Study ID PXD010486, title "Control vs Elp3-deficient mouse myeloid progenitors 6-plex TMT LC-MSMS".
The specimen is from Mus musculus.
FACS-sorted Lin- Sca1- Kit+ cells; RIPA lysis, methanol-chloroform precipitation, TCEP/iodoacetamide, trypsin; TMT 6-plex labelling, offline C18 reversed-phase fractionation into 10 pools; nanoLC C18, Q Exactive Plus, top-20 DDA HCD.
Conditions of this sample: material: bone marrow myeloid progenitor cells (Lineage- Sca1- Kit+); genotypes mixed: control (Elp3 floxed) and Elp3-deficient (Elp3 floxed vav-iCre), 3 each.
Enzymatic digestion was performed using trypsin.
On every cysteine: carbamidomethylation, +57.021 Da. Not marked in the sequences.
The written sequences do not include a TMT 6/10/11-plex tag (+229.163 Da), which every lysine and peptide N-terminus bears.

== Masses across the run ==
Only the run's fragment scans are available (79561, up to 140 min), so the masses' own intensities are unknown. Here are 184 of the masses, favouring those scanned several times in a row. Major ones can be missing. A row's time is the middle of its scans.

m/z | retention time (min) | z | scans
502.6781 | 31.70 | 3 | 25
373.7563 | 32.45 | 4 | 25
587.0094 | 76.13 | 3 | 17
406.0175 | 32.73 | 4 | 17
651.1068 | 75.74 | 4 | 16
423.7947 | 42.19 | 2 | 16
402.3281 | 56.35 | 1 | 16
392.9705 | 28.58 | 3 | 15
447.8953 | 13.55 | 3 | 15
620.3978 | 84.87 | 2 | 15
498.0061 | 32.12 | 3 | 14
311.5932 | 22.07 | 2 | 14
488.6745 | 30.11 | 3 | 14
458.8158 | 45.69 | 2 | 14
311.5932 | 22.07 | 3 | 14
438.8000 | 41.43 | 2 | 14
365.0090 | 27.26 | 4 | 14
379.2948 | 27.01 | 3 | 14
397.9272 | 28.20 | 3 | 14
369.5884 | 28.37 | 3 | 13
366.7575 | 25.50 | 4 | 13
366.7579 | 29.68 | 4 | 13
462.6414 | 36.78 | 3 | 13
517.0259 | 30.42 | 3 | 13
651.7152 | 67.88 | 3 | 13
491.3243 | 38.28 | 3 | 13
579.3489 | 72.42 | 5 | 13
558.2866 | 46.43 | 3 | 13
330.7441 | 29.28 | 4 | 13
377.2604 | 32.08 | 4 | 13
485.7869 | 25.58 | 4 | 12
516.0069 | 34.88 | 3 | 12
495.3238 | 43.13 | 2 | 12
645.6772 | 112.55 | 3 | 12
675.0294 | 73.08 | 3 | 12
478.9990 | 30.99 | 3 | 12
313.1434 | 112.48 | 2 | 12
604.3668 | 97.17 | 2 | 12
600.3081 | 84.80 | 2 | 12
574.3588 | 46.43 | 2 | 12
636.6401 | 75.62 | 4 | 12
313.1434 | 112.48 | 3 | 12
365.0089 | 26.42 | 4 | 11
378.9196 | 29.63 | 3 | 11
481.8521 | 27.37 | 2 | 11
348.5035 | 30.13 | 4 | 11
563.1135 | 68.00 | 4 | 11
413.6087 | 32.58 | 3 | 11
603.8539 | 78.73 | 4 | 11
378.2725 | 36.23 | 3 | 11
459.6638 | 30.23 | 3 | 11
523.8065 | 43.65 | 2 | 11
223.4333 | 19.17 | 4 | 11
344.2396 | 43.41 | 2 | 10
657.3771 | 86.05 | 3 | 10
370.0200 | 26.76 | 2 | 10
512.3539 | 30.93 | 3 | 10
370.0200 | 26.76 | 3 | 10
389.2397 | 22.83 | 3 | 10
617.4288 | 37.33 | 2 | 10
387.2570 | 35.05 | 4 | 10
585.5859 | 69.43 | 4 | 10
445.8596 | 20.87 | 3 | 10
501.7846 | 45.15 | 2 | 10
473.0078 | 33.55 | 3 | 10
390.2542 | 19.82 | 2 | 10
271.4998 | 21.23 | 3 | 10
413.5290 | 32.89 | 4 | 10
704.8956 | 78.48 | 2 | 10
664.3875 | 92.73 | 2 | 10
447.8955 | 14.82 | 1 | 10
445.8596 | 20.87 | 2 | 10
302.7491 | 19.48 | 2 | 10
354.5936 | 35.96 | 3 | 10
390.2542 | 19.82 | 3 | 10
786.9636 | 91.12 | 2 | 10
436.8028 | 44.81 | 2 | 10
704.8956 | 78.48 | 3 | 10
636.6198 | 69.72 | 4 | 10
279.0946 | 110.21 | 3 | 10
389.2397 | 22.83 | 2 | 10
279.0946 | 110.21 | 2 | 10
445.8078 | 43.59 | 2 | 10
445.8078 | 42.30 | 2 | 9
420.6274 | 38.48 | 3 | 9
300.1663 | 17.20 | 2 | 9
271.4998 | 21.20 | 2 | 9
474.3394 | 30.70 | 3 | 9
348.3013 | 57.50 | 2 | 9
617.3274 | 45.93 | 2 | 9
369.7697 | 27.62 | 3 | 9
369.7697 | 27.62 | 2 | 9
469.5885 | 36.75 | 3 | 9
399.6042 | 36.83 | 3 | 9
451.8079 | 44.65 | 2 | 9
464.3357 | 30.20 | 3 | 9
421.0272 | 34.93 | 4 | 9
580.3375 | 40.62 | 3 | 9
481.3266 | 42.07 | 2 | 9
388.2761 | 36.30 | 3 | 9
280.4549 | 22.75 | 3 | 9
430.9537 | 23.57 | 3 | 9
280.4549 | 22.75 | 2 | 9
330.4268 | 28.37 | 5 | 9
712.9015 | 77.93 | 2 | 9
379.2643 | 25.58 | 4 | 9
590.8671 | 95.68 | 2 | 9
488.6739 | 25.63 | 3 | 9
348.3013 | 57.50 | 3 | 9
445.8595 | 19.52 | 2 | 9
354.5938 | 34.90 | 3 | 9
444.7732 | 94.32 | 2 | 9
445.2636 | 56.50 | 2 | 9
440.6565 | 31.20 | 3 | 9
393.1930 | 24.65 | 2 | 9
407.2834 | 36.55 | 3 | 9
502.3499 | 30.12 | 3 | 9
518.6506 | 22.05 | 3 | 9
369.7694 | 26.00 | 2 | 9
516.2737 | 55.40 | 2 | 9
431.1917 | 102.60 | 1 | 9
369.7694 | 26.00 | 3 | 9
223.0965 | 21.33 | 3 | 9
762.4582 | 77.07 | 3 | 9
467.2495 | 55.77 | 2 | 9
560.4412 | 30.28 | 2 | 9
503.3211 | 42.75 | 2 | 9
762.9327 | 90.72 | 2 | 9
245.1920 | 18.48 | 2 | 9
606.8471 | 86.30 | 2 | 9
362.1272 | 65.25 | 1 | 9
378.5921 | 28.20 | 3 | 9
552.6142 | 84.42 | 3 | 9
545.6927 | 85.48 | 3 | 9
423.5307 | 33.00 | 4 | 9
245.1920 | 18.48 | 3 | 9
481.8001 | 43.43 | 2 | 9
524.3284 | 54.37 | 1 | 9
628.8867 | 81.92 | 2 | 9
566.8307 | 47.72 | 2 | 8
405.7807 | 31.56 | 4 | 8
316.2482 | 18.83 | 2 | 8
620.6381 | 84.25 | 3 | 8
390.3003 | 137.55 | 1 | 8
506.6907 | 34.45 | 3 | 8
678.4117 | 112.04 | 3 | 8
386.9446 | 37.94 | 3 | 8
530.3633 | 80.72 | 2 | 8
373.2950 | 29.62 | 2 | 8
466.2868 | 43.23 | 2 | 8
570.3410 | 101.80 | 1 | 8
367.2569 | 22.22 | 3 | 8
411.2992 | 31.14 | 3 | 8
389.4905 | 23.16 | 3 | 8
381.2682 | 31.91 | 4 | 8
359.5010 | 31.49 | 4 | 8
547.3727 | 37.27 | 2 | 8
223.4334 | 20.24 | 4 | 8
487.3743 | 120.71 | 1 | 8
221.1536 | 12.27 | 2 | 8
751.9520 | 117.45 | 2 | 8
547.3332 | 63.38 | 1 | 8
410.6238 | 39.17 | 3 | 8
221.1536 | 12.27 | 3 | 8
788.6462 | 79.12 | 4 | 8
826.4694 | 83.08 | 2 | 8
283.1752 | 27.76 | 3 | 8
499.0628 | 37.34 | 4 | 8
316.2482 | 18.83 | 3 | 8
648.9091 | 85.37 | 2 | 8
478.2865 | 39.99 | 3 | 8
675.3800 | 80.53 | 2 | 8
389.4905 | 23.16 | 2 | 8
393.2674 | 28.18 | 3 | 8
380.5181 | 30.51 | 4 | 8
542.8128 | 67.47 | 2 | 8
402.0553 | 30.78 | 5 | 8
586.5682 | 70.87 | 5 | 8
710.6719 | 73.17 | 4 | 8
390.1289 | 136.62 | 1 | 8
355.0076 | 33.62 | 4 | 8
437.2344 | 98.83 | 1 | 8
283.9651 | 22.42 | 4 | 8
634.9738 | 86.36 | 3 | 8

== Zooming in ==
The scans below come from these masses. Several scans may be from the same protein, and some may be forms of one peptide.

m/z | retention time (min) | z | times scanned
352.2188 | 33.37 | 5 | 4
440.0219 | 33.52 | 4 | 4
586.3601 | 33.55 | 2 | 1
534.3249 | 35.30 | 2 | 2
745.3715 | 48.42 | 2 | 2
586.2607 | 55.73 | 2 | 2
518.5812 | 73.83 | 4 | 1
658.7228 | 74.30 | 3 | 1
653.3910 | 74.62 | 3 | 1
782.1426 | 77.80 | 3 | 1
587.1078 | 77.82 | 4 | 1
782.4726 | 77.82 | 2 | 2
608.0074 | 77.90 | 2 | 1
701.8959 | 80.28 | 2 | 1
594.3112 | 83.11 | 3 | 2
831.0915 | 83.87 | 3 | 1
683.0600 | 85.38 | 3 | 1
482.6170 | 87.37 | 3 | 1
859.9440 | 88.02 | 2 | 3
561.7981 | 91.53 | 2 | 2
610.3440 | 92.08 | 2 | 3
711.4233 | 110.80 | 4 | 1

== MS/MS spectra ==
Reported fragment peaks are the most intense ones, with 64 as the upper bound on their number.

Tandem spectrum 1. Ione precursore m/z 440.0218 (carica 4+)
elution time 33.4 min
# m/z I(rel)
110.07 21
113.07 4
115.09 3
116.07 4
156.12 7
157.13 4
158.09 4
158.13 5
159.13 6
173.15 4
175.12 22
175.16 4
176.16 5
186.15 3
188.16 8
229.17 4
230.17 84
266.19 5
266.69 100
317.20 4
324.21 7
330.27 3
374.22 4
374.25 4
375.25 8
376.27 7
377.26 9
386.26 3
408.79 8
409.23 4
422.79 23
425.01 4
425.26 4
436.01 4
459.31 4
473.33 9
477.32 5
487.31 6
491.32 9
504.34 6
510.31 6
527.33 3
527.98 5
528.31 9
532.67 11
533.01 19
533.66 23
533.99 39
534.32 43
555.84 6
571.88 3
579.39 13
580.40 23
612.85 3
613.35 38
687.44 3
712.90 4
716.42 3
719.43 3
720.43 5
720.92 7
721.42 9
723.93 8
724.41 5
Top hit: SGLKHEDKR (99%)
Peak identities:
| m/z | ion |
|---|---|
| 266.69 | y2^2+ |
| 230.17 | tag ion |
| 613.35 | b7^2+ |
| 422.79 | b4^2+ |
| 175.12 | y1 |
| 110.07 | imm H |
| 491.32 | b5^2+ |
| 324.21 | y3^2+ |
| 555.84 | b6^2+ |
| 487.31 | b3 |
| 459.31 | a3 |
| 158.09 | y1-NH3 |
| 374.22 | b2 |
| 317.20 | b1 |
| 409.23 | b7^3+ |

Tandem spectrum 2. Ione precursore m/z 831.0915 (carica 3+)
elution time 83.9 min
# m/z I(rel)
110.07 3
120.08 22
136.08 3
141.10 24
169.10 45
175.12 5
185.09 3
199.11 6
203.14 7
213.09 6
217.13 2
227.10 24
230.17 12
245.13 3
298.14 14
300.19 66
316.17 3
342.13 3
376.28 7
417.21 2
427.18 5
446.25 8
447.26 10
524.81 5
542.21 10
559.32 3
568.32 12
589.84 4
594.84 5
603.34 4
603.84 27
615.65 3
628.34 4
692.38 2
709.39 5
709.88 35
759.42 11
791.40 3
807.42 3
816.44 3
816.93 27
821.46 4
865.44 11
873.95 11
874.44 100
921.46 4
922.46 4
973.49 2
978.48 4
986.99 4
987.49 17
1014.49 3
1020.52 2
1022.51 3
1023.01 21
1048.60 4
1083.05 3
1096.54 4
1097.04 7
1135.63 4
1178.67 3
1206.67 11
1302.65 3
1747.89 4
Top hit: TDKSSASAPDVDDPEAFPAL (99%)
Peak identities:
| m/z | ion |
|---|---|
| 874.44 | b13^2+ |
| 300.19 | y3 |
| 169.10 | int AP |
| 709.88 | b10^2+ |
| 816.93 | b12^2+ |
| 603.84 | b8^2+ |
| 141.10 | int AP-CO |
| 227.10 | int PE |
| 120.08 | imm F |
| 1023.01 | b16^2+ |
| 987.49 | b15^2+ |
| 298.14 | int PEA |
| 230.17 | tag ion |
| 568.32 | b7^2+ |
| 1206.67 | b8 |
| 865.44 | b13-H2O^2+ |
| 759.42 | b11^2+ |
| 542.21 | int PDVDD |
| 447.26 | y4 |
| 446.25 | b2 |
| 203.14 | y2 |
| 1097.04 | b17^2+ isotope |
| 199.11 | int PE-CO |
| 213.09 | int PD |
| 594.84 | b8-H2O^2+ |
| 524.81 | b6^2+ |
| 427.18 | int PDVD |
| 1096.54 | b17^2+ |
| 1135.63 | b7 |
| 1747.89 | b13 |
| 978.48 | b15-H2O^2+ |
| 1048.60 | b6 |
| 245.13 | int FP |
| 316.17 | int AFP |
| 342.13 | int DPE |
| 559.32 | b7-H2O^2+ |
| 1014.49 | b16-NH3^2+ |
| 185.09 | int PD-CO |
| 217.13 | int FP-CO |

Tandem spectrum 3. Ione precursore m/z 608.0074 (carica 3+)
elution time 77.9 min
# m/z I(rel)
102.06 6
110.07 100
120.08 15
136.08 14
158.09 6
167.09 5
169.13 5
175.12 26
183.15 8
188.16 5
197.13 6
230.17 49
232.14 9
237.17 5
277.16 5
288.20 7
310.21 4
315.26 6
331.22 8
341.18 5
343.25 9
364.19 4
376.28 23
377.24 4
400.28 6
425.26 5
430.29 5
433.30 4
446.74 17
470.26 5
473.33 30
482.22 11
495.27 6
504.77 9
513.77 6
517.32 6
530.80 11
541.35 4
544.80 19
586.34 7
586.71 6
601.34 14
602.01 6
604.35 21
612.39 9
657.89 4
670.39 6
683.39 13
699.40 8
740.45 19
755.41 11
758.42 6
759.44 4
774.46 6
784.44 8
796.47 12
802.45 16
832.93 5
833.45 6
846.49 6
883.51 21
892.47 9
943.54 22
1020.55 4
Top hit: ISSSPTHSLYVFVR (99%)
Peak identities:
| m/z | ion |
|---|---|
| 110.07 | imm H |
| 230.17 | tag ion |
| 175.12 | y1 |
| 883.51 | y7 |
| 604.35 | b4 |
| 802.45 | b6 |
| 120.08 | imm F |
| 136.08 | imm Y |
| 683.39 | y5 |
| 796.47 | y6 |
| 504.77 | b8-H2O^2+ |
| 343.25 | b1 |
| 784.44 | b6-H2O |
| 586.34 | b4-H2O |
| 517.32 | b3 |
| 602.01 | precursor-H2O^3+ |
| 774.46 | a6 |
| 315.26 | a1 |
| 513.77 | b8^2+ |
| 158.09 | y1-NH3 |
| 430.29 | b2 |
| 470.26 | b7^2+ |
| 364.19 | int SLY |
Another precursor seems to contribute: TPIAAGHPSMNLLLR, charge 3, m/z 607.35; its peaks: y2 288.20, b3 541.35, b4 612.39, b6 740.45, y7 846.49, y8 943.54

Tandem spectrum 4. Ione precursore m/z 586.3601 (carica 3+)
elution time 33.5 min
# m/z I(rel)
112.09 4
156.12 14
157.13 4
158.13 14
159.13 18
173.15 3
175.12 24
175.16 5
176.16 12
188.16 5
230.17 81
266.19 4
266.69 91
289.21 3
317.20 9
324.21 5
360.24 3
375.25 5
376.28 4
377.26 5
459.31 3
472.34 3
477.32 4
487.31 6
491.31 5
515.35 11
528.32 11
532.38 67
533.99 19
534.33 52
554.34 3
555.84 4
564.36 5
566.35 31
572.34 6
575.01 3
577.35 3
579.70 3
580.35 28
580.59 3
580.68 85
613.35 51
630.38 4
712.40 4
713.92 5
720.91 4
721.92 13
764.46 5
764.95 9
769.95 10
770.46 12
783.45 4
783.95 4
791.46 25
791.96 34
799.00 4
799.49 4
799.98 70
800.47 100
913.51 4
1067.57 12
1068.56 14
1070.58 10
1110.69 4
The same neutral mass as scan 1, at another charge and at about the same time. Recurring here: that scan's b1, b3, b5^2+, b6^2+, b7^2+, y1, y2^2+ and y3^2+.
Top hit: SGLKHEDKR (99%)
Peak identities:
| m/z | ion |
|---|---|
| 266.69 | y2^2+ |
| 580.68 | precursor-NH3^3+ |
| 230.17 | tag ion |
| 532.38 | y2 |
| 613.35 | b7^2+ |
| 580.35 | precursor-H2O^3+ |
| 175.12 | y1 |
| 515.35 | y2-NH3 |
| 317.20 | b1 |
| 487.31 | b3 |
| 324.21 | y3^2+ |
| 491.31 | b5^2+ |
| 112.09 | imm R-NH3 |
| 555.84 | b6^2+ |
| 913.51 | y5 |
| 630.38 | y3-NH3 |
| 459.31 | a3 |
| 289.21 | a1 |

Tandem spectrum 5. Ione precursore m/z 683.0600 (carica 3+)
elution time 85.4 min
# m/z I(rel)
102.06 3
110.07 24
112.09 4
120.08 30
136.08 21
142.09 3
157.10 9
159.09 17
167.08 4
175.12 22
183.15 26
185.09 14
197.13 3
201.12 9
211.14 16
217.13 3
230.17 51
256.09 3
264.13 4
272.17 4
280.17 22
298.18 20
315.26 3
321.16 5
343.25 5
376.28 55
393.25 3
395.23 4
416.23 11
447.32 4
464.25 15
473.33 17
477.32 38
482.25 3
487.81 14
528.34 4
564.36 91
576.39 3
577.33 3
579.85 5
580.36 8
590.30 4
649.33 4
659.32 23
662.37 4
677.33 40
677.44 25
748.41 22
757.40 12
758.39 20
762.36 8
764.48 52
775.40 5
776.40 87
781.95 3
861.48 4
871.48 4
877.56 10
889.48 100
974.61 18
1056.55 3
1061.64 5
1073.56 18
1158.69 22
Top hit: ADSSSVLPSPLSISTK (99%)
Peak identities:
| m/z | ion |
|---|---|
| 889.48 | b7 |
| 564.36 | y3 |
| 776.40 | b6 |
| 376.28 | y1 |
| 764.48 | y5 |
| 230.17 | tag ion |
| 677.33 | b5 |
| 477.32 | y2 |
| 183.15 | int LP-CO |
| 677.44 | y4 |
| 659.32 | b5-H2O |
| 280.17 | int LPS-H2O |
| 1158.69 | y9 |
| 748.41 | a6 |
| 298.18 | int LPS |
| 758.39 | b6-H2O |
| 1073.56 | b9 |
| 974.61 | y7 |
| 211.14 | int LP |
| 185.09 | int PS |
| 487.81 | y7^2+ |
| 416.23 | b2 |
| 877.56 | y6 |
| 157.10 | int PS-CO |
| 201.12 | int LS |
| 1061.64 | y8 |
| 579.85 | y9^2+ |
| 590.30 | b4 |
| 395.23 | int LPSP |
| 861.48 | a7 |
| 649.33 | a5 |
| 167.08 | int PS-H2O |

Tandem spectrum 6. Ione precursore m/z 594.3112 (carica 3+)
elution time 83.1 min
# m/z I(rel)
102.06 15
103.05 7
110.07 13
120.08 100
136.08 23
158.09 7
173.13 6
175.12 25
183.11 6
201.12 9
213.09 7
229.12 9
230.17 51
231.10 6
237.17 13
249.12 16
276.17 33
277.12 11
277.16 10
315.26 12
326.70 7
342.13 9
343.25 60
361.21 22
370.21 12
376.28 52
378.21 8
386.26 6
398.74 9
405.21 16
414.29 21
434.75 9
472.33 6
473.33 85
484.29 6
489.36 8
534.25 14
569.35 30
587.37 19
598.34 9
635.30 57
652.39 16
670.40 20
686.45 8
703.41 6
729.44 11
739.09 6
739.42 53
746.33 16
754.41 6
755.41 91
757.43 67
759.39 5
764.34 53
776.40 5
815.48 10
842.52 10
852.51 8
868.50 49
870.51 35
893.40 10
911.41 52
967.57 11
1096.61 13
Top hit: LPETSLFETEETR (99%)
Peak identities:
| m/z | ion |
|---|---|
| 120.08 | imm F |
| 757.43 | b5 |
| 343.25 | b1 |
| 635.30 | y5 |
| 739.42 | b5-H2O |
| 764.34 | y6 |
| 911.41 | y7 |
| 230.17 | tag ion |
| 870.51 | b6 |
| 276.17 | y2 |
| 569.35 | b3 |
| 175.12 | y1 |
| 670.40 | b4 |
| 746.33 | y6-H2O |
| 249.12 | int FE-CO |
| 652.39 | b4-H2O |
| 405.21 | y3 |
| 102.06 | imm E |
| 534.25 | y4 |
| 315.26 | a1 |
| 277.12 | int FE |
| 729.44 | a5 |
| 893.40 | y7-H2O |
| 842.52 | a6 |
| 201.12 | int SL |
| 852.51 | b6-H2O |
| 213.09 | int ET-H2O |
| 158.09 | y1-NH3 |
| 183.11 | int SL-H2O |
| 231.10 | int ET |
| 173.13 | int SL-CO |

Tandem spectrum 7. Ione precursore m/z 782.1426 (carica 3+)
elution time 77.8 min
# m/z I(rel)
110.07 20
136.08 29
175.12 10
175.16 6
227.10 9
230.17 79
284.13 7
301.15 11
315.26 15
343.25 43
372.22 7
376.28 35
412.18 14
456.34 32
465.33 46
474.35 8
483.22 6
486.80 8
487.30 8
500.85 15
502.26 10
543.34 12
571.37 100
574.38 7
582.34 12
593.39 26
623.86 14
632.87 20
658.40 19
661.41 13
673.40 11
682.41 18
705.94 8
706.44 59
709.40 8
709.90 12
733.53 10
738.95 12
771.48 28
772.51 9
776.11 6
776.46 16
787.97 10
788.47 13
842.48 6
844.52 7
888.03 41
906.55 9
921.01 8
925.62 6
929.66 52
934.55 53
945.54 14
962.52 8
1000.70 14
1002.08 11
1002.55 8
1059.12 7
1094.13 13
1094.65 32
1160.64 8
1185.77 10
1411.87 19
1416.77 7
Top hit: LINSLYPEGQAPVKK (99%)
Peak identities:
| m/z | ion |
|---|---|
| 230.17 | tag ion |
| 706.44 | y9^2+ |
| 929.66 | y4 |
| 465.33 | y4^2+ |
| 343.25 | b1 |
| 888.03 | y12^2+ |
| 376.28 | y1 |
| 456.34 | b2 |
| 136.08 | imm Y |
| 593.39 | y7^2+ |
| 1411.87 | y9 |
| 500.85 | y5^2+ |
| 315.26 | a1 |
| 412.18 | int PEGQ |
| 1000.70 | y5 |
| 788.47 | y10^2+ isotope |
| 787.97 | y10^2+ |
| 733.53 | y2 |
| 1185.77 | y7 |
| 227.10 | int PE |
| 284.13 | int PEG |
| 844.52 | y11^2+ |
| 483.22 | int PEGQA |

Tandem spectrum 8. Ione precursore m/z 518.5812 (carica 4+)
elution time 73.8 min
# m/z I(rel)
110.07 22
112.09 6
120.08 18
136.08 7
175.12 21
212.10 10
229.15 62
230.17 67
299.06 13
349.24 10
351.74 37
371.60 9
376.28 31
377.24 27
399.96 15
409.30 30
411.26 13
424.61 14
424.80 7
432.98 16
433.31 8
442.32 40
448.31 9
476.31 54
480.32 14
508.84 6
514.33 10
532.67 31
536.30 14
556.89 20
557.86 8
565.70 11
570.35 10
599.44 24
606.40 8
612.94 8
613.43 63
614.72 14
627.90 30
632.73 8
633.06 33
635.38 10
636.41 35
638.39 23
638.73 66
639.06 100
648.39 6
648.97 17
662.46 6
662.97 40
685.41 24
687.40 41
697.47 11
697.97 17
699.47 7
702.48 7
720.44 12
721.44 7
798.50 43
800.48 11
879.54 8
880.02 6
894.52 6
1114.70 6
Top hit: FVPNLPKDKLGR (99%)
Peak identities:
| m/z | ion |
|---|---|
| 230.17 | tag ion |
| 476.31 | b2 |
| 798.50 | y10^2+ |
| 687.40 | b4 |
| 351.74 | y4^2+ |
| 636.41 | y7^2+ |
| 633.06 | b11^3+ |
| 532.67 | y10^3+ |
| 627.90 | b7^2+ |
| 377.24 | b1 |
| 685.41 | b8^2+ |
| 175.12 | y1 |
| 120.08 | imm F |
| 424.61 | y7^3+ |
| 800.48 | b5 |
| 565.70 | y11^3+ |
| 349.24 | a1 |
| 570.35 | int PKD |
| 514.33 | precursor-NH3^4+ |
| 448.31 | a2 |
| 702.48 | y4 |
| 112.09 | imm R-NH3 |
| 894.52 | int PNLPKD |

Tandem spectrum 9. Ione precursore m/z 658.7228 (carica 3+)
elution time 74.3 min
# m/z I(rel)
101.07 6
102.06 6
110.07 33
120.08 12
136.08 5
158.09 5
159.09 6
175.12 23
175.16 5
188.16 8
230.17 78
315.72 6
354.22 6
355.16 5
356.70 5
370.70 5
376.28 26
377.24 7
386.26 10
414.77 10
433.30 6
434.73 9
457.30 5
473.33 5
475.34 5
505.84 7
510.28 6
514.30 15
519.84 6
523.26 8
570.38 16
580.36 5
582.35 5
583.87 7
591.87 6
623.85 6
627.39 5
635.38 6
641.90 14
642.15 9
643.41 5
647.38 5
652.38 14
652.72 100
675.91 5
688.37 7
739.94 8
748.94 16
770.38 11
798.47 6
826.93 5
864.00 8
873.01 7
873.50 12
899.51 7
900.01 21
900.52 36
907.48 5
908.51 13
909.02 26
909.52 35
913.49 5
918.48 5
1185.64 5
Top hit: unknown

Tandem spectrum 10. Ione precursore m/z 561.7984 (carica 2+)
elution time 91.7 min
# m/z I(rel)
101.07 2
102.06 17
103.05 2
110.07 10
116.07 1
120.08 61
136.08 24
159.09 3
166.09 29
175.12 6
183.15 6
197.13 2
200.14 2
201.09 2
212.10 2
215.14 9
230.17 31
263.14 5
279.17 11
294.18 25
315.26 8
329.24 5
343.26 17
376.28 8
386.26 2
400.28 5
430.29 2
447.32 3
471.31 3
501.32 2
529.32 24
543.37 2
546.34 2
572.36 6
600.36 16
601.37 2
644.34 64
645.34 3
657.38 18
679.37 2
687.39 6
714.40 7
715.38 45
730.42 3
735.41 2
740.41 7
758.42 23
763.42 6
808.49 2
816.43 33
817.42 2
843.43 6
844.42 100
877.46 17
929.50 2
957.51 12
Top hit: IGEDAELF (99%)
Peak identities:
| m/z | ion |
|---|---|
| 844.42 | b6 |
| 644.34 | b4 |
| 120.08 | imm F |
| 715.38 | b5 |
| 816.43 | a6 |
| 230.17 | tag ion |
| 166.09 | y1 |
| 529.32 | b3 |
| 102.06 | imm E |
| 343.26 | b1 |
| 957.51 | b7 |
| 279.17 | y2 |
| 315.26 | a1 |
| 687.39 | a5 |
| 400.28 | b2 |
| 501.32 | a3 |
| 201.09 | int AE |

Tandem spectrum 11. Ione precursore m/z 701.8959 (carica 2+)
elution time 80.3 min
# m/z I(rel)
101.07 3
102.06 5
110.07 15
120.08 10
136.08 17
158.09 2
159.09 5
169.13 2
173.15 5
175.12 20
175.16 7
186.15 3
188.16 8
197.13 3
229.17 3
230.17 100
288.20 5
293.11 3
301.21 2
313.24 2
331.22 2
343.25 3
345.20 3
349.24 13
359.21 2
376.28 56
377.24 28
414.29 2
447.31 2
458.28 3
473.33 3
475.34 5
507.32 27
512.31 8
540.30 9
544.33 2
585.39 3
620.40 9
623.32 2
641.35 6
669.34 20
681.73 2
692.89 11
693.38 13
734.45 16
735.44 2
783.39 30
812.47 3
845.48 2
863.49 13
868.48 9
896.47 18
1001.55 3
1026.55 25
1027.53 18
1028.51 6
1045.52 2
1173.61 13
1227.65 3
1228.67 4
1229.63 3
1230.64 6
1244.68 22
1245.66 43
Top hit: FYENIMK (99%)
Peak identities:
| m/z | ion |
|---|---|
| 230.17 | tag ion |
| 376.28 | y1 |
| 783.39 | b4 |
| 377.24 | b1 |
| 507.32 | y2 |
| 1026.55 | y6 |
| 669.34 | b3 |
| 896.47 | b5 |
| 136.08 | imm Y |
| 734.45 | y4 |
| 863.49 | y5 |
| 349.24 | a1 |
| 693.38 | precursor-NH3^2+ |
| 692.89 | precursor-H2O^2+ |
| 120.08 | imm F |
| 540.30 | b2 |
| 620.40 | y3 |
| 512.31 | a2 |
| 641.35 | a3 |
| 102.06 | imm E |
| 293.11 | int YE |
| 359.21 | y4-NH3^2+ |
| 845.48 | y5-H2O |

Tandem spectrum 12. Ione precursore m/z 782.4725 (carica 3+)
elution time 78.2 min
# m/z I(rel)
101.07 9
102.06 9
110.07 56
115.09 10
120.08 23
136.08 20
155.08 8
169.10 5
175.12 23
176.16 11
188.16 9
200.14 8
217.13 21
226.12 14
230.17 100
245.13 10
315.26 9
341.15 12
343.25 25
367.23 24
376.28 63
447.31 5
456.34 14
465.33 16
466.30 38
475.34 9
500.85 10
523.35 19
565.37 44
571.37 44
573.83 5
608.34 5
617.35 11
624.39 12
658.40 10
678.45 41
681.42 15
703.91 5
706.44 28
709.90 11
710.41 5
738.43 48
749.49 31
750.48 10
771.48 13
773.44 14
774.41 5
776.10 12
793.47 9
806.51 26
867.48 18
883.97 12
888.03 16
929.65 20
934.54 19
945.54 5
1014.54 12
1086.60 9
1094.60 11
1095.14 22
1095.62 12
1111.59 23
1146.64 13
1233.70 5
Relative to scan 7, this peptide measures about 0.99 Da heavier. Shared peaks include scan 7's b1, b2, y1, y4, y4^2+, y5^2+, y9^2+ and y12^2+.
Top hit: LIN[+0.9840]SLYPEGQAPVKK (99%)
Peak identities:
| m/z | ion |
|---|---|
| 230.17 | tag ion |
| 376.28 | y1 |
| 571.37 | b3 |
| 706.44 | y9^2+ |
| 343.25 | b1 |
| 136.08 | imm Y |
| 929.65 | y4 |
| 934.54 | b6 |
| 888.03 | y12^2+ |
| 465.33 | y4^2+ |
| 456.34 | b2 |
| 771.48 | b5 |
| 500.85 | y5^2+ |
| 658.40 | b4 |
| 315.26 | a1 |
| 102.06 | imm E |
| 101.07 | imm Q |
| 945.54 | y13^2+ |

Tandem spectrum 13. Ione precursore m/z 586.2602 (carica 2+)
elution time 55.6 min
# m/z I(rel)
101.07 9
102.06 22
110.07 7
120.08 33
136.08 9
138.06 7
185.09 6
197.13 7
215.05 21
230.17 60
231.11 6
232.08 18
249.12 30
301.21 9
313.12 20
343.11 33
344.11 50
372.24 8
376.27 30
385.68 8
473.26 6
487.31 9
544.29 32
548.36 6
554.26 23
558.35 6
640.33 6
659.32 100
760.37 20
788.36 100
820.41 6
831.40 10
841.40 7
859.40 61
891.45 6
Top hit: AAGDDEAM[+15.9949]F (99%)
Peak identities:
| m/z | ion |
|---|---|
| 788.36 | b6 |
| 659.32 | b5 |
| 859.40 | b7 |
| 230.17 | tag ion |
| 120.08 | imm F |
| 544.29 | b4 |
| 249.12 | y2-CH4SO |
| 554.26 | precursor-CH4SO^2+ |
| 102.06 | imm E |
| 760.37 | a6 |
| 313.12 | y2 |
| 831.40 | a7 |
| 301.21 | b1 |
| 372.24 | b2 |

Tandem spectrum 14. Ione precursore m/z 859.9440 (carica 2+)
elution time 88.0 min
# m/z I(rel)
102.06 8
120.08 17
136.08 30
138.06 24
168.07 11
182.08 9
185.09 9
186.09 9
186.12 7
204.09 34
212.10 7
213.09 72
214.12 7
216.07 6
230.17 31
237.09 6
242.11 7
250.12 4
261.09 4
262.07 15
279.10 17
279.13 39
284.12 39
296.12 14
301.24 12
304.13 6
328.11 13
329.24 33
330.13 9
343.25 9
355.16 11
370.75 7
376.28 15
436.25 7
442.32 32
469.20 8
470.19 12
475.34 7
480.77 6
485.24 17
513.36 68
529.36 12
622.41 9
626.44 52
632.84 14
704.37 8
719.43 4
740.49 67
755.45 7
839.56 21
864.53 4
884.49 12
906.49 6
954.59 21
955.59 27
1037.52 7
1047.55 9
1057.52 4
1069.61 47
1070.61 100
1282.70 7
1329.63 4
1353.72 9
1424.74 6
Top hit: VIAINVDDPDAANY (99%)
Peak identities:
| m/z | ion |
|---|---|
| 513.36 | b3 |
| 740.49 | b5 |
| 626.44 | b4 |
| 1069.61 | b8 |
| 284.12 | int PDA |
| 329.24 | b1 |
| 442.32 | b2 |
| 230.17 | tag ion |
| 136.08 | imm Y |
| 954.59 | b7 |
| 839.56 | b6 |
| 279.10 | y2-NH3 |
| 296.12 | y2 |
| 328.11 | int DDP |
| 301.24 | a1 |
| 355.16 | int PDAA |
| 330.13 | int VDD |
| 182.08 | y1 |
| 469.20 | int PDAAN |

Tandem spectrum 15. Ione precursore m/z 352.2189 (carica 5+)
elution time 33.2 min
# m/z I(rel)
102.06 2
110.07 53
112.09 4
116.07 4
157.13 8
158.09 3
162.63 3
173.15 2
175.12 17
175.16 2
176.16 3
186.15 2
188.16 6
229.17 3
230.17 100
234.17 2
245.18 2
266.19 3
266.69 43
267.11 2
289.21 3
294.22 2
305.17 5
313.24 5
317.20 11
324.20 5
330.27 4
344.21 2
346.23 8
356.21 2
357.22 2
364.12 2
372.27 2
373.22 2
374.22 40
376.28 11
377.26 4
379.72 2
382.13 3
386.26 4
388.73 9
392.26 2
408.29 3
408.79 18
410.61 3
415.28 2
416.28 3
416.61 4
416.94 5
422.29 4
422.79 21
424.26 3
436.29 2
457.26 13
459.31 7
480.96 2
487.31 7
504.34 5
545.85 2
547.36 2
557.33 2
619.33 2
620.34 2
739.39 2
Same neutral mass as scan 1, at another charge and at about the same time. Shared peaks include that scan's b1, b2, b3, b4^2+, y1, y2^2+ and y3^2+.
Top hit: SGLKHEDKR (99%)
Peak identities:
| m/z | ion |
|---|---|
| 230.17 | tag ion |
| 110.07 | imm H |
| 266.69 | y2^2+ |
| 374.22 | b2 |
| 422.79 | b4^2+ |
| 175.12 | y1 |
| 457.26 | y5^2+ |
| 317.20 | b1 |
| 388.73 | y4^2+ |
| 346.23 | a2 |
| 459.31 | a3 |
| 487.31 | b3 |
| 305.17 | y5^3+ |
| 324.20 | y3^2+ |
| 112.09 | imm R-NH3 |
| 289.21 | a1 |
| 424.26 | y6^3+ |
| 158.09 | y1-NH3 |
| 382.13 | int HED |
| 480.96 | y8^3+ |
| 356.21 | b2-H2O |
| 267.11 | int HE |
| 102.06 | imm E |
| 364.12 | int HED-H2O |
| 379.72 | y4-H2O^2+ |

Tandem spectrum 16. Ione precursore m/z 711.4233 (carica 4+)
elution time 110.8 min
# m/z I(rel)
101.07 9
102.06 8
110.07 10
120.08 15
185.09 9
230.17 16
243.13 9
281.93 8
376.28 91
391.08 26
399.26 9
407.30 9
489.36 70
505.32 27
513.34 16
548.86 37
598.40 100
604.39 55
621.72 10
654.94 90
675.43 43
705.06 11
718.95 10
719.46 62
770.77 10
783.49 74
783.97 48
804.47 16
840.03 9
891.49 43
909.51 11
Top hit: KLLPDAVLEQLTTASEADIK (99%)
Peak identities:
| m/z | ion |
|---|---|
| 598.40 | b7^2+ |
| 376.28 | y1 |
| 654.94 | b8^2+ |
| 783.49 | b10^2+ |
| 489.36 | y2 |
| 719.46 | b9^2+ |
| 604.39 | y3 |
| 891.49 | y6 |
| 675.43 | y4 |
| 548.86 | b6^2+ |
| 804.47 | y5 |
| 230.17 | tag ion |
| 513.34 | b5^2+ |
| 909.51 | y15^2+ |
| 101.07 | imm Q |
| 840.03 | b11^2+ |
| 243.13 | int LE |
| 407.30 | b3^2+ |
| 102.06 | imm E |

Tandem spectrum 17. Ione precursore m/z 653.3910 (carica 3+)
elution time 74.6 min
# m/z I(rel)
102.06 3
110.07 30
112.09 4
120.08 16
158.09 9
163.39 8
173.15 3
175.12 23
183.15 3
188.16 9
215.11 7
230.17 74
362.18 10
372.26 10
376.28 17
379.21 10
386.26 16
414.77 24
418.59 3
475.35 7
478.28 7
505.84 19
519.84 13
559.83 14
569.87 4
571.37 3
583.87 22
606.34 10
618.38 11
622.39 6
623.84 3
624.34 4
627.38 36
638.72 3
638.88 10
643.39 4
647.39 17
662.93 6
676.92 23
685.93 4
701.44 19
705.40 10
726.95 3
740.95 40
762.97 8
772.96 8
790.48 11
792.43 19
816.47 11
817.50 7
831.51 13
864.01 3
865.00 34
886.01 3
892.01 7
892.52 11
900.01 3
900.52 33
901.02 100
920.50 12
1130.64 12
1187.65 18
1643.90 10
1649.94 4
Top hit: PSKGPLQSVQVFGR (99%)
Peak identities:
| m/z | ion |
|---|---|
| 230.17 | tag ion |
| 740.95 | b10^2+ |
| 627.38 | b8^2+ |
| 414.77 | b4^2+ |
| 676.92 | b9^2+ |
| 175.12 | y1 |
| 583.87 | b7^2+ |
| 792.43 | y7 |
| 1187.65 | y11 |
| 647.39 | precursor-H2O^3+ |
| 386.26 | b3^2+ |
| 120.08 | imm F |
| 519.84 | b6^2+ |
| 920.50 | y8 |
| 1130.64 | y10 |
| 790.48 | b11^2+ |
| 816.47 | y13^2+ |
| 618.38 | b8-H2O^2+ |
| 705.40 | y6 |
| 606.34 | y5 |
| 362.18 | y3-NH3 |
| 379.21 | y3 |
| 158.09 | y1-NH3 |
| 772.96 | y12^2+ |
| 478.28 | y4 |
| 215.11 | y2-NH3 |
| 112.09 | imm R-NH3 |
| 864.01 | b12^2+ |

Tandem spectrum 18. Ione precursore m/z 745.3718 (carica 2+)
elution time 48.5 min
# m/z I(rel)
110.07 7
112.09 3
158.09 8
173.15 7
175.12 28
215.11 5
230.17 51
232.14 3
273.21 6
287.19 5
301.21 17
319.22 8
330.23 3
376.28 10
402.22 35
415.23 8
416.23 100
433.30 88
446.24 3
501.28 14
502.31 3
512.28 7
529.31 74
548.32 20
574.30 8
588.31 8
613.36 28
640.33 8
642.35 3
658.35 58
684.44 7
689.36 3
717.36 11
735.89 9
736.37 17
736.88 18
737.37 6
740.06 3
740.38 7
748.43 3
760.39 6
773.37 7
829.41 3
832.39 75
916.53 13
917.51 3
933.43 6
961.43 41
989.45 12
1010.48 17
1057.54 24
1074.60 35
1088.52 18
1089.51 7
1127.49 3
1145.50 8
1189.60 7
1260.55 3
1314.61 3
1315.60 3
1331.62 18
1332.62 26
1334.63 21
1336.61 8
Top hit: GDVSEDEPSLGR (99%)
Peak identities:
| m/z | ion |
|---|---|
| 832.39 | b6 |
| 529.31 | y5 |
| 658.35 | y6 |
| 230.17 | tag ion |
| 961.43 | b7 |
| 402.22 | b2 |
| 175.12 | y1 |
| 736.88 | precursor-H2O^2+ isotope |
| 1088.52 | y10 |
| 736.37 | precursor-H2O^2+ |
| 501.28 | b3 |
| 989.45 | y9 |
| 717.36 | b5 |
| 1145.50 | b9 |
| 640.33 | y6-H2O |
| 158.09 | y1-NH3 |
| 588.31 | b4 |
| 415.23 | y4-NH3 |
| 512.28 | y5-NH3 |
| 773.37 | y7 |
| 287.19 | b1 |
| 215.11 | y2-NH3 |
| 1127.49 | b9-H2O |
| 1315.60 | b11 |
| 232.14 | y2 |
| 112.09 | imm R-NH3 |

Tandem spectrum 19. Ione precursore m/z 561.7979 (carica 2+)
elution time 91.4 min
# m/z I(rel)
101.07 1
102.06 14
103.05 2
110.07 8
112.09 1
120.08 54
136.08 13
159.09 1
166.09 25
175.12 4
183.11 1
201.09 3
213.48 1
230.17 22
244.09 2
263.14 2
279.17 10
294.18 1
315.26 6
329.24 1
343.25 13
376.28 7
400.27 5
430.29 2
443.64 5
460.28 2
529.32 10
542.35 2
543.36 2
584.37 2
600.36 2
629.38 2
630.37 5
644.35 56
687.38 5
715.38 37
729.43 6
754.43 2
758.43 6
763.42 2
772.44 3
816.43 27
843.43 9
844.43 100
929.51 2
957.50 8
Same precursor as scan 10 and at about the same time. Recurring here: scan 10's b2, b3, b4, b5, b6, b7, y1 and y2.
Top hit: IGEDAELF (99%)
Peak identities:
| m/z | ion |
|---|---|
| 844.43 | b6 |
| 644.35 | b4 |
| 120.08 | imm F |
| 715.38 | b5 |
| 816.43 | a6 |
| 166.09 | y1 |
| 230.17 | tag ion |
| 102.06 | imm E |
| 343.25 | b1 |
| 529.32 | b3 |
| 279.17 | y2 |
| 957.50 | b7 |
| 315.26 | a1 |
| 400.27 | b2 |
| 687.38 | a5 |
| 201.09 | int AE |
| 929.51 | a7 |

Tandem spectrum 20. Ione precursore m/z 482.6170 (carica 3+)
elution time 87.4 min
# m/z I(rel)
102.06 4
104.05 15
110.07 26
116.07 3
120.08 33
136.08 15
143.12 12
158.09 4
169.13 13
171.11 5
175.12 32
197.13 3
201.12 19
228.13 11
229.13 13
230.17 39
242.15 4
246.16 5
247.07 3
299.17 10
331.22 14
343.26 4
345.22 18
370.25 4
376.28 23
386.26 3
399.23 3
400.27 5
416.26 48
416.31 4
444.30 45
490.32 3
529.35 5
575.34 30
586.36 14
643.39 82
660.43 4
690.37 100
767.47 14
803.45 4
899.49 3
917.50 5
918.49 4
Top hit: TLMN[+0.9840]LGGLAVAR (99%)
Peak identities:
| m/z | ion |
|---|---|
| 690.37 | b4 |
| 643.39 | y7 |
| 416.26 | y4 |
| 444.30 | b2 |
| 230.17 | tag ion |
| 175.12 | y1 |
| 575.34 | b3 |
| 345.22 | y3 |
| 104.05 | imm M |
| 331.22 | b1 |
| 586.36 | y6 |
| 229.13 | y2-NH3 |
| 143.12 | int LG-CO |
| 228.13 | int LGG |
| 299.17 | int GGLA |
| 246.16 | y2 |
| 529.35 | y5 |
| 171.11 | int LG |
| 917.50 | b7 |
| 158.09 | y1-NH3 |
| 803.45 | b5 |
| 416.31 | a2 |
| 242.15 | int GLA |
| 247.07 | int MN[+0.9840] |
| 899.49 | b7-H2O |
| 399.23 | y4-NH3 |

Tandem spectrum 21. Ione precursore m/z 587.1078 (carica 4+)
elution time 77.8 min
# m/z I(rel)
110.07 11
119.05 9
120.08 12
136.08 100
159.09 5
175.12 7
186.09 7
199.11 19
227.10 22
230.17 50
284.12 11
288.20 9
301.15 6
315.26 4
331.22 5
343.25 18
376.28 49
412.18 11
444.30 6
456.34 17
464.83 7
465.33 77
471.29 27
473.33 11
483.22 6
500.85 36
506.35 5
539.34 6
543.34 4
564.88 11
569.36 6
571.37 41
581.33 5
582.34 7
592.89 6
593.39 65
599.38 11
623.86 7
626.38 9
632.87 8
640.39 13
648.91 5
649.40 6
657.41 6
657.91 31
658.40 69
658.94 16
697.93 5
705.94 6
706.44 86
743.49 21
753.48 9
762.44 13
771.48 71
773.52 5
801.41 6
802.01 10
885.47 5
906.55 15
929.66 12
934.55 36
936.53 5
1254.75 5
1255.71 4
Same neutral mass as scan 12, in a different charge state and at about the same time. Shared peaks include scan 12's b4, b5, b6, y1, y4, y4^2+, y5^2+ and y9^2+.
Top hit: LIN[+0.9840]SLYPEGQAPVKK (99%)
Peak identities:
| m/z | ion |
|---|---|
| 136.08 | imm Y |
| 706.44 | y9^2+ |
| 465.33 | y4^2+ |
| 771.48 | b5 |
| 658.40 | b4 |
| 593.39 | y7^2+ |
| 230.17 | tag ion |
| 376.28 | y1 |
| 571.37 | b3 |
| 500.85 | y5^2+ |
| 934.55 | b6 |
| 657.91 | y8^2+ |
| 471.29 | y9^3+ |
| 227.10 | int PE |
| 743.49 | a5 |
| 199.11 | int PE-CO |
| 343.25 | b1 |
| 456.34 | b2 |
| 906.55 | a6 |
| 640.39 | b4-H2O |
| 929.66 | y4 |
| 412.18 | int PEGQ |
| 284.12 | int PEG |
| 564.88 | y6^2+ |
| 753.48 | b5-H2O |
| 186.09 | int GQ |
| 649.40 | y8-NH3^2+ |
| 483.22 | int PEGQA |
| 648.91 | y8-H2O^2+ |
| 697.93 | y9-NH3^2+ |
| 936.53 | y13-H2O^2+ |
| 315.26 | a1 |

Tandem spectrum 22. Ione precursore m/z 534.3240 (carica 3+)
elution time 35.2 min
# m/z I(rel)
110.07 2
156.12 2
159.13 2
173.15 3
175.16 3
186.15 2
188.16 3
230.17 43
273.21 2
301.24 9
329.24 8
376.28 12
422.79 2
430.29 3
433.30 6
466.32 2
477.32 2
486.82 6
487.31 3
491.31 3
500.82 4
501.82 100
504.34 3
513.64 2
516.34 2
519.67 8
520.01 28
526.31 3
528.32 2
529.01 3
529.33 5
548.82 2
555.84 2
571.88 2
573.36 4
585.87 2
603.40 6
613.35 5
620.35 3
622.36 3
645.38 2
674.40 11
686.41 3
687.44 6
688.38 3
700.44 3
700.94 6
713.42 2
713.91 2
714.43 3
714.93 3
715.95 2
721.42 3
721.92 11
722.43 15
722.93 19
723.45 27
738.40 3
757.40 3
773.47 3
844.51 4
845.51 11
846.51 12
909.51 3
Relative to scan 1, the neutral mass is about 156.11 Da lighter. Shared peaks include scan 1's b3, b4^2+, b6^2+ and b7^2+.
Top hit: SGLKHEDK (90%)
Peak identities:
| m/z | ion |
|---|---|
| 230.17 | tag ion |
| 376.28 | y1 |
| 613.35 | b7^2+ |
| 491.31 | y2 |
| 757.40 | y4 |
| 487.31 | b3 |
| 620.35 | y3 |
| 528.32 | precursor-H2O^3+ |
| 110.07 | imm H |
| 555.84 | b6^2+ |
| 422.79 | b4^2+ |
| 548.82 | y5-H2O^2+ |

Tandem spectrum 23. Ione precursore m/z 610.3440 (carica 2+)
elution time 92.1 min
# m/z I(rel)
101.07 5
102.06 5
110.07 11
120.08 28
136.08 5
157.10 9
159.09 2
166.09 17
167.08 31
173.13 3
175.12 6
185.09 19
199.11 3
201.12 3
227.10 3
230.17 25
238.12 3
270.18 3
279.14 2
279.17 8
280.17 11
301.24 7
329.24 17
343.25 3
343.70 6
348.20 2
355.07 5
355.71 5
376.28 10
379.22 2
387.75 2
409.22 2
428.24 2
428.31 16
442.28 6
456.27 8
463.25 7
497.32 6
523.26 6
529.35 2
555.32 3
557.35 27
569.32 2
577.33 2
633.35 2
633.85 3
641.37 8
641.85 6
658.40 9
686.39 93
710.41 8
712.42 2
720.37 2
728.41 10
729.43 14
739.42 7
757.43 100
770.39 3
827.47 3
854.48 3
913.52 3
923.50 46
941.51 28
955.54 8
Top hit: VVEEAPSIF (99%)
Peak identities:
| m/z | ion |
|---|---|
| 757.43 | b5 |
| 686.39 | b4 |
| 923.50 | b7-H2O |
| 167.08 | int PS-H2O |
| 120.08 | imm F |
| 941.51 | b7 |
| 557.35 | b3 |
| 230.17 | tag ion |
| 185.09 | int PS |
| 166.09 | y1 |
| 329.24 | b1 |
| 428.31 | b2 |
| 729.43 | a5 |
| 658.40 | a4 |
| 157.10 | int PS-CO |
| 279.17 | y2 |
| 301.24 | a1 |
| 739.42 | b5-H2O |
| 463.25 | y4 |
| 102.06 | imm E |
| 854.48 | b6 |
| 913.52 | a7 |
| 201.12 | int SI |
| 173.13 | int SI-CO |
| 529.35 | a3 |

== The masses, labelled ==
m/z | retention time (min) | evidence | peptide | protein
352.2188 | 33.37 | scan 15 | SGLKHEDKR | Serbp1
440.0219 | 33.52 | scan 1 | SGLKHEDKR | Serbp1
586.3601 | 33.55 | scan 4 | SGLKHEDKR | Serbp1
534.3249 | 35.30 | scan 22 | SGLKHEDK | Serbp1
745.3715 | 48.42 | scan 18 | GDVSEDEPSLGR | Rnmt
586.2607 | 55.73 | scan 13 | AAGDDEAM[+15.9949]F | Kars1
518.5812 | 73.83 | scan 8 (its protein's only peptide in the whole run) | FVPNLPKDKLGR | Dpp3 (rests on one peptide)
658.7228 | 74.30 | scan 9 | unknown | -
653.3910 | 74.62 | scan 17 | PSKGPLQSVQVFGR | Rps16
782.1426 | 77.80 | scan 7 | LINSLYPEGQAPVKK | Tagln2
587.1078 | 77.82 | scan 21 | LIN[+0.9840]SLYPEGQAPVKK | Tagln2
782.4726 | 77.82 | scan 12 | LIN[+0.9840]SLYPEGQAPVKK | Tagln2
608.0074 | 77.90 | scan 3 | ISSSPTHSLYVFVR | Dock2
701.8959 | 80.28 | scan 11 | FYENIMK | Dock2
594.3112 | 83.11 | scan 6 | LPETSLFETEETR | Kars1
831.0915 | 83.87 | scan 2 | TDKSSASAPDVDDPEAFPAL | Serbp1
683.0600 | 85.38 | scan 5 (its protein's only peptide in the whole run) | ADSSSVLPSPLSISTK | Tbc1d9b (rests on one peptide)
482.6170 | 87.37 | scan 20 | TLMN[+0.9840]LGGLAVAR | Tagln2
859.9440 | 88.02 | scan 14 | VIAINVDDPDAANY | Ppa1
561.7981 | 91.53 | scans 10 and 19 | IGEDAELF | Dock2 (or a close relative)
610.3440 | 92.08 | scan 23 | VVEEAPSIF | Pcca
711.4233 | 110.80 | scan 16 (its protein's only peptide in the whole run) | KLLPDAVLEQLTTASEADIK | Nol7 (rests on one peptide)

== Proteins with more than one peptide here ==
- Scans 1, 2, 4, 15 and 22: 3 peptides of SERPINE1 mRNA-binding protein 1 (Serbp1, Q9CY58). These scans cover residues 208-216 and 387-406 of its 407 residues.
- Scans 3, 10, 11 and 19: 3 peptides of Dedicator of cytokinesis protein 2 (Dock2, Q8C3J5). These scans cover residues 215-228, 234-241 and 1327-1333 of its 1828 residues. 1 of the peptides could also come from a close relative.
- Scans 6 and 13: 2 peptides of Lysine--tRNA ligase (Kars1, Q99MN1). These scans cover residues 406-418 and 518-526 of its 595 residues.
- Scans 7, 12, 20 and 21: 2 peptides of Transgelin-2 (Tagln2, Q9WVA4). These scans cover residues 65-79 and 128-139 of its 199 residues.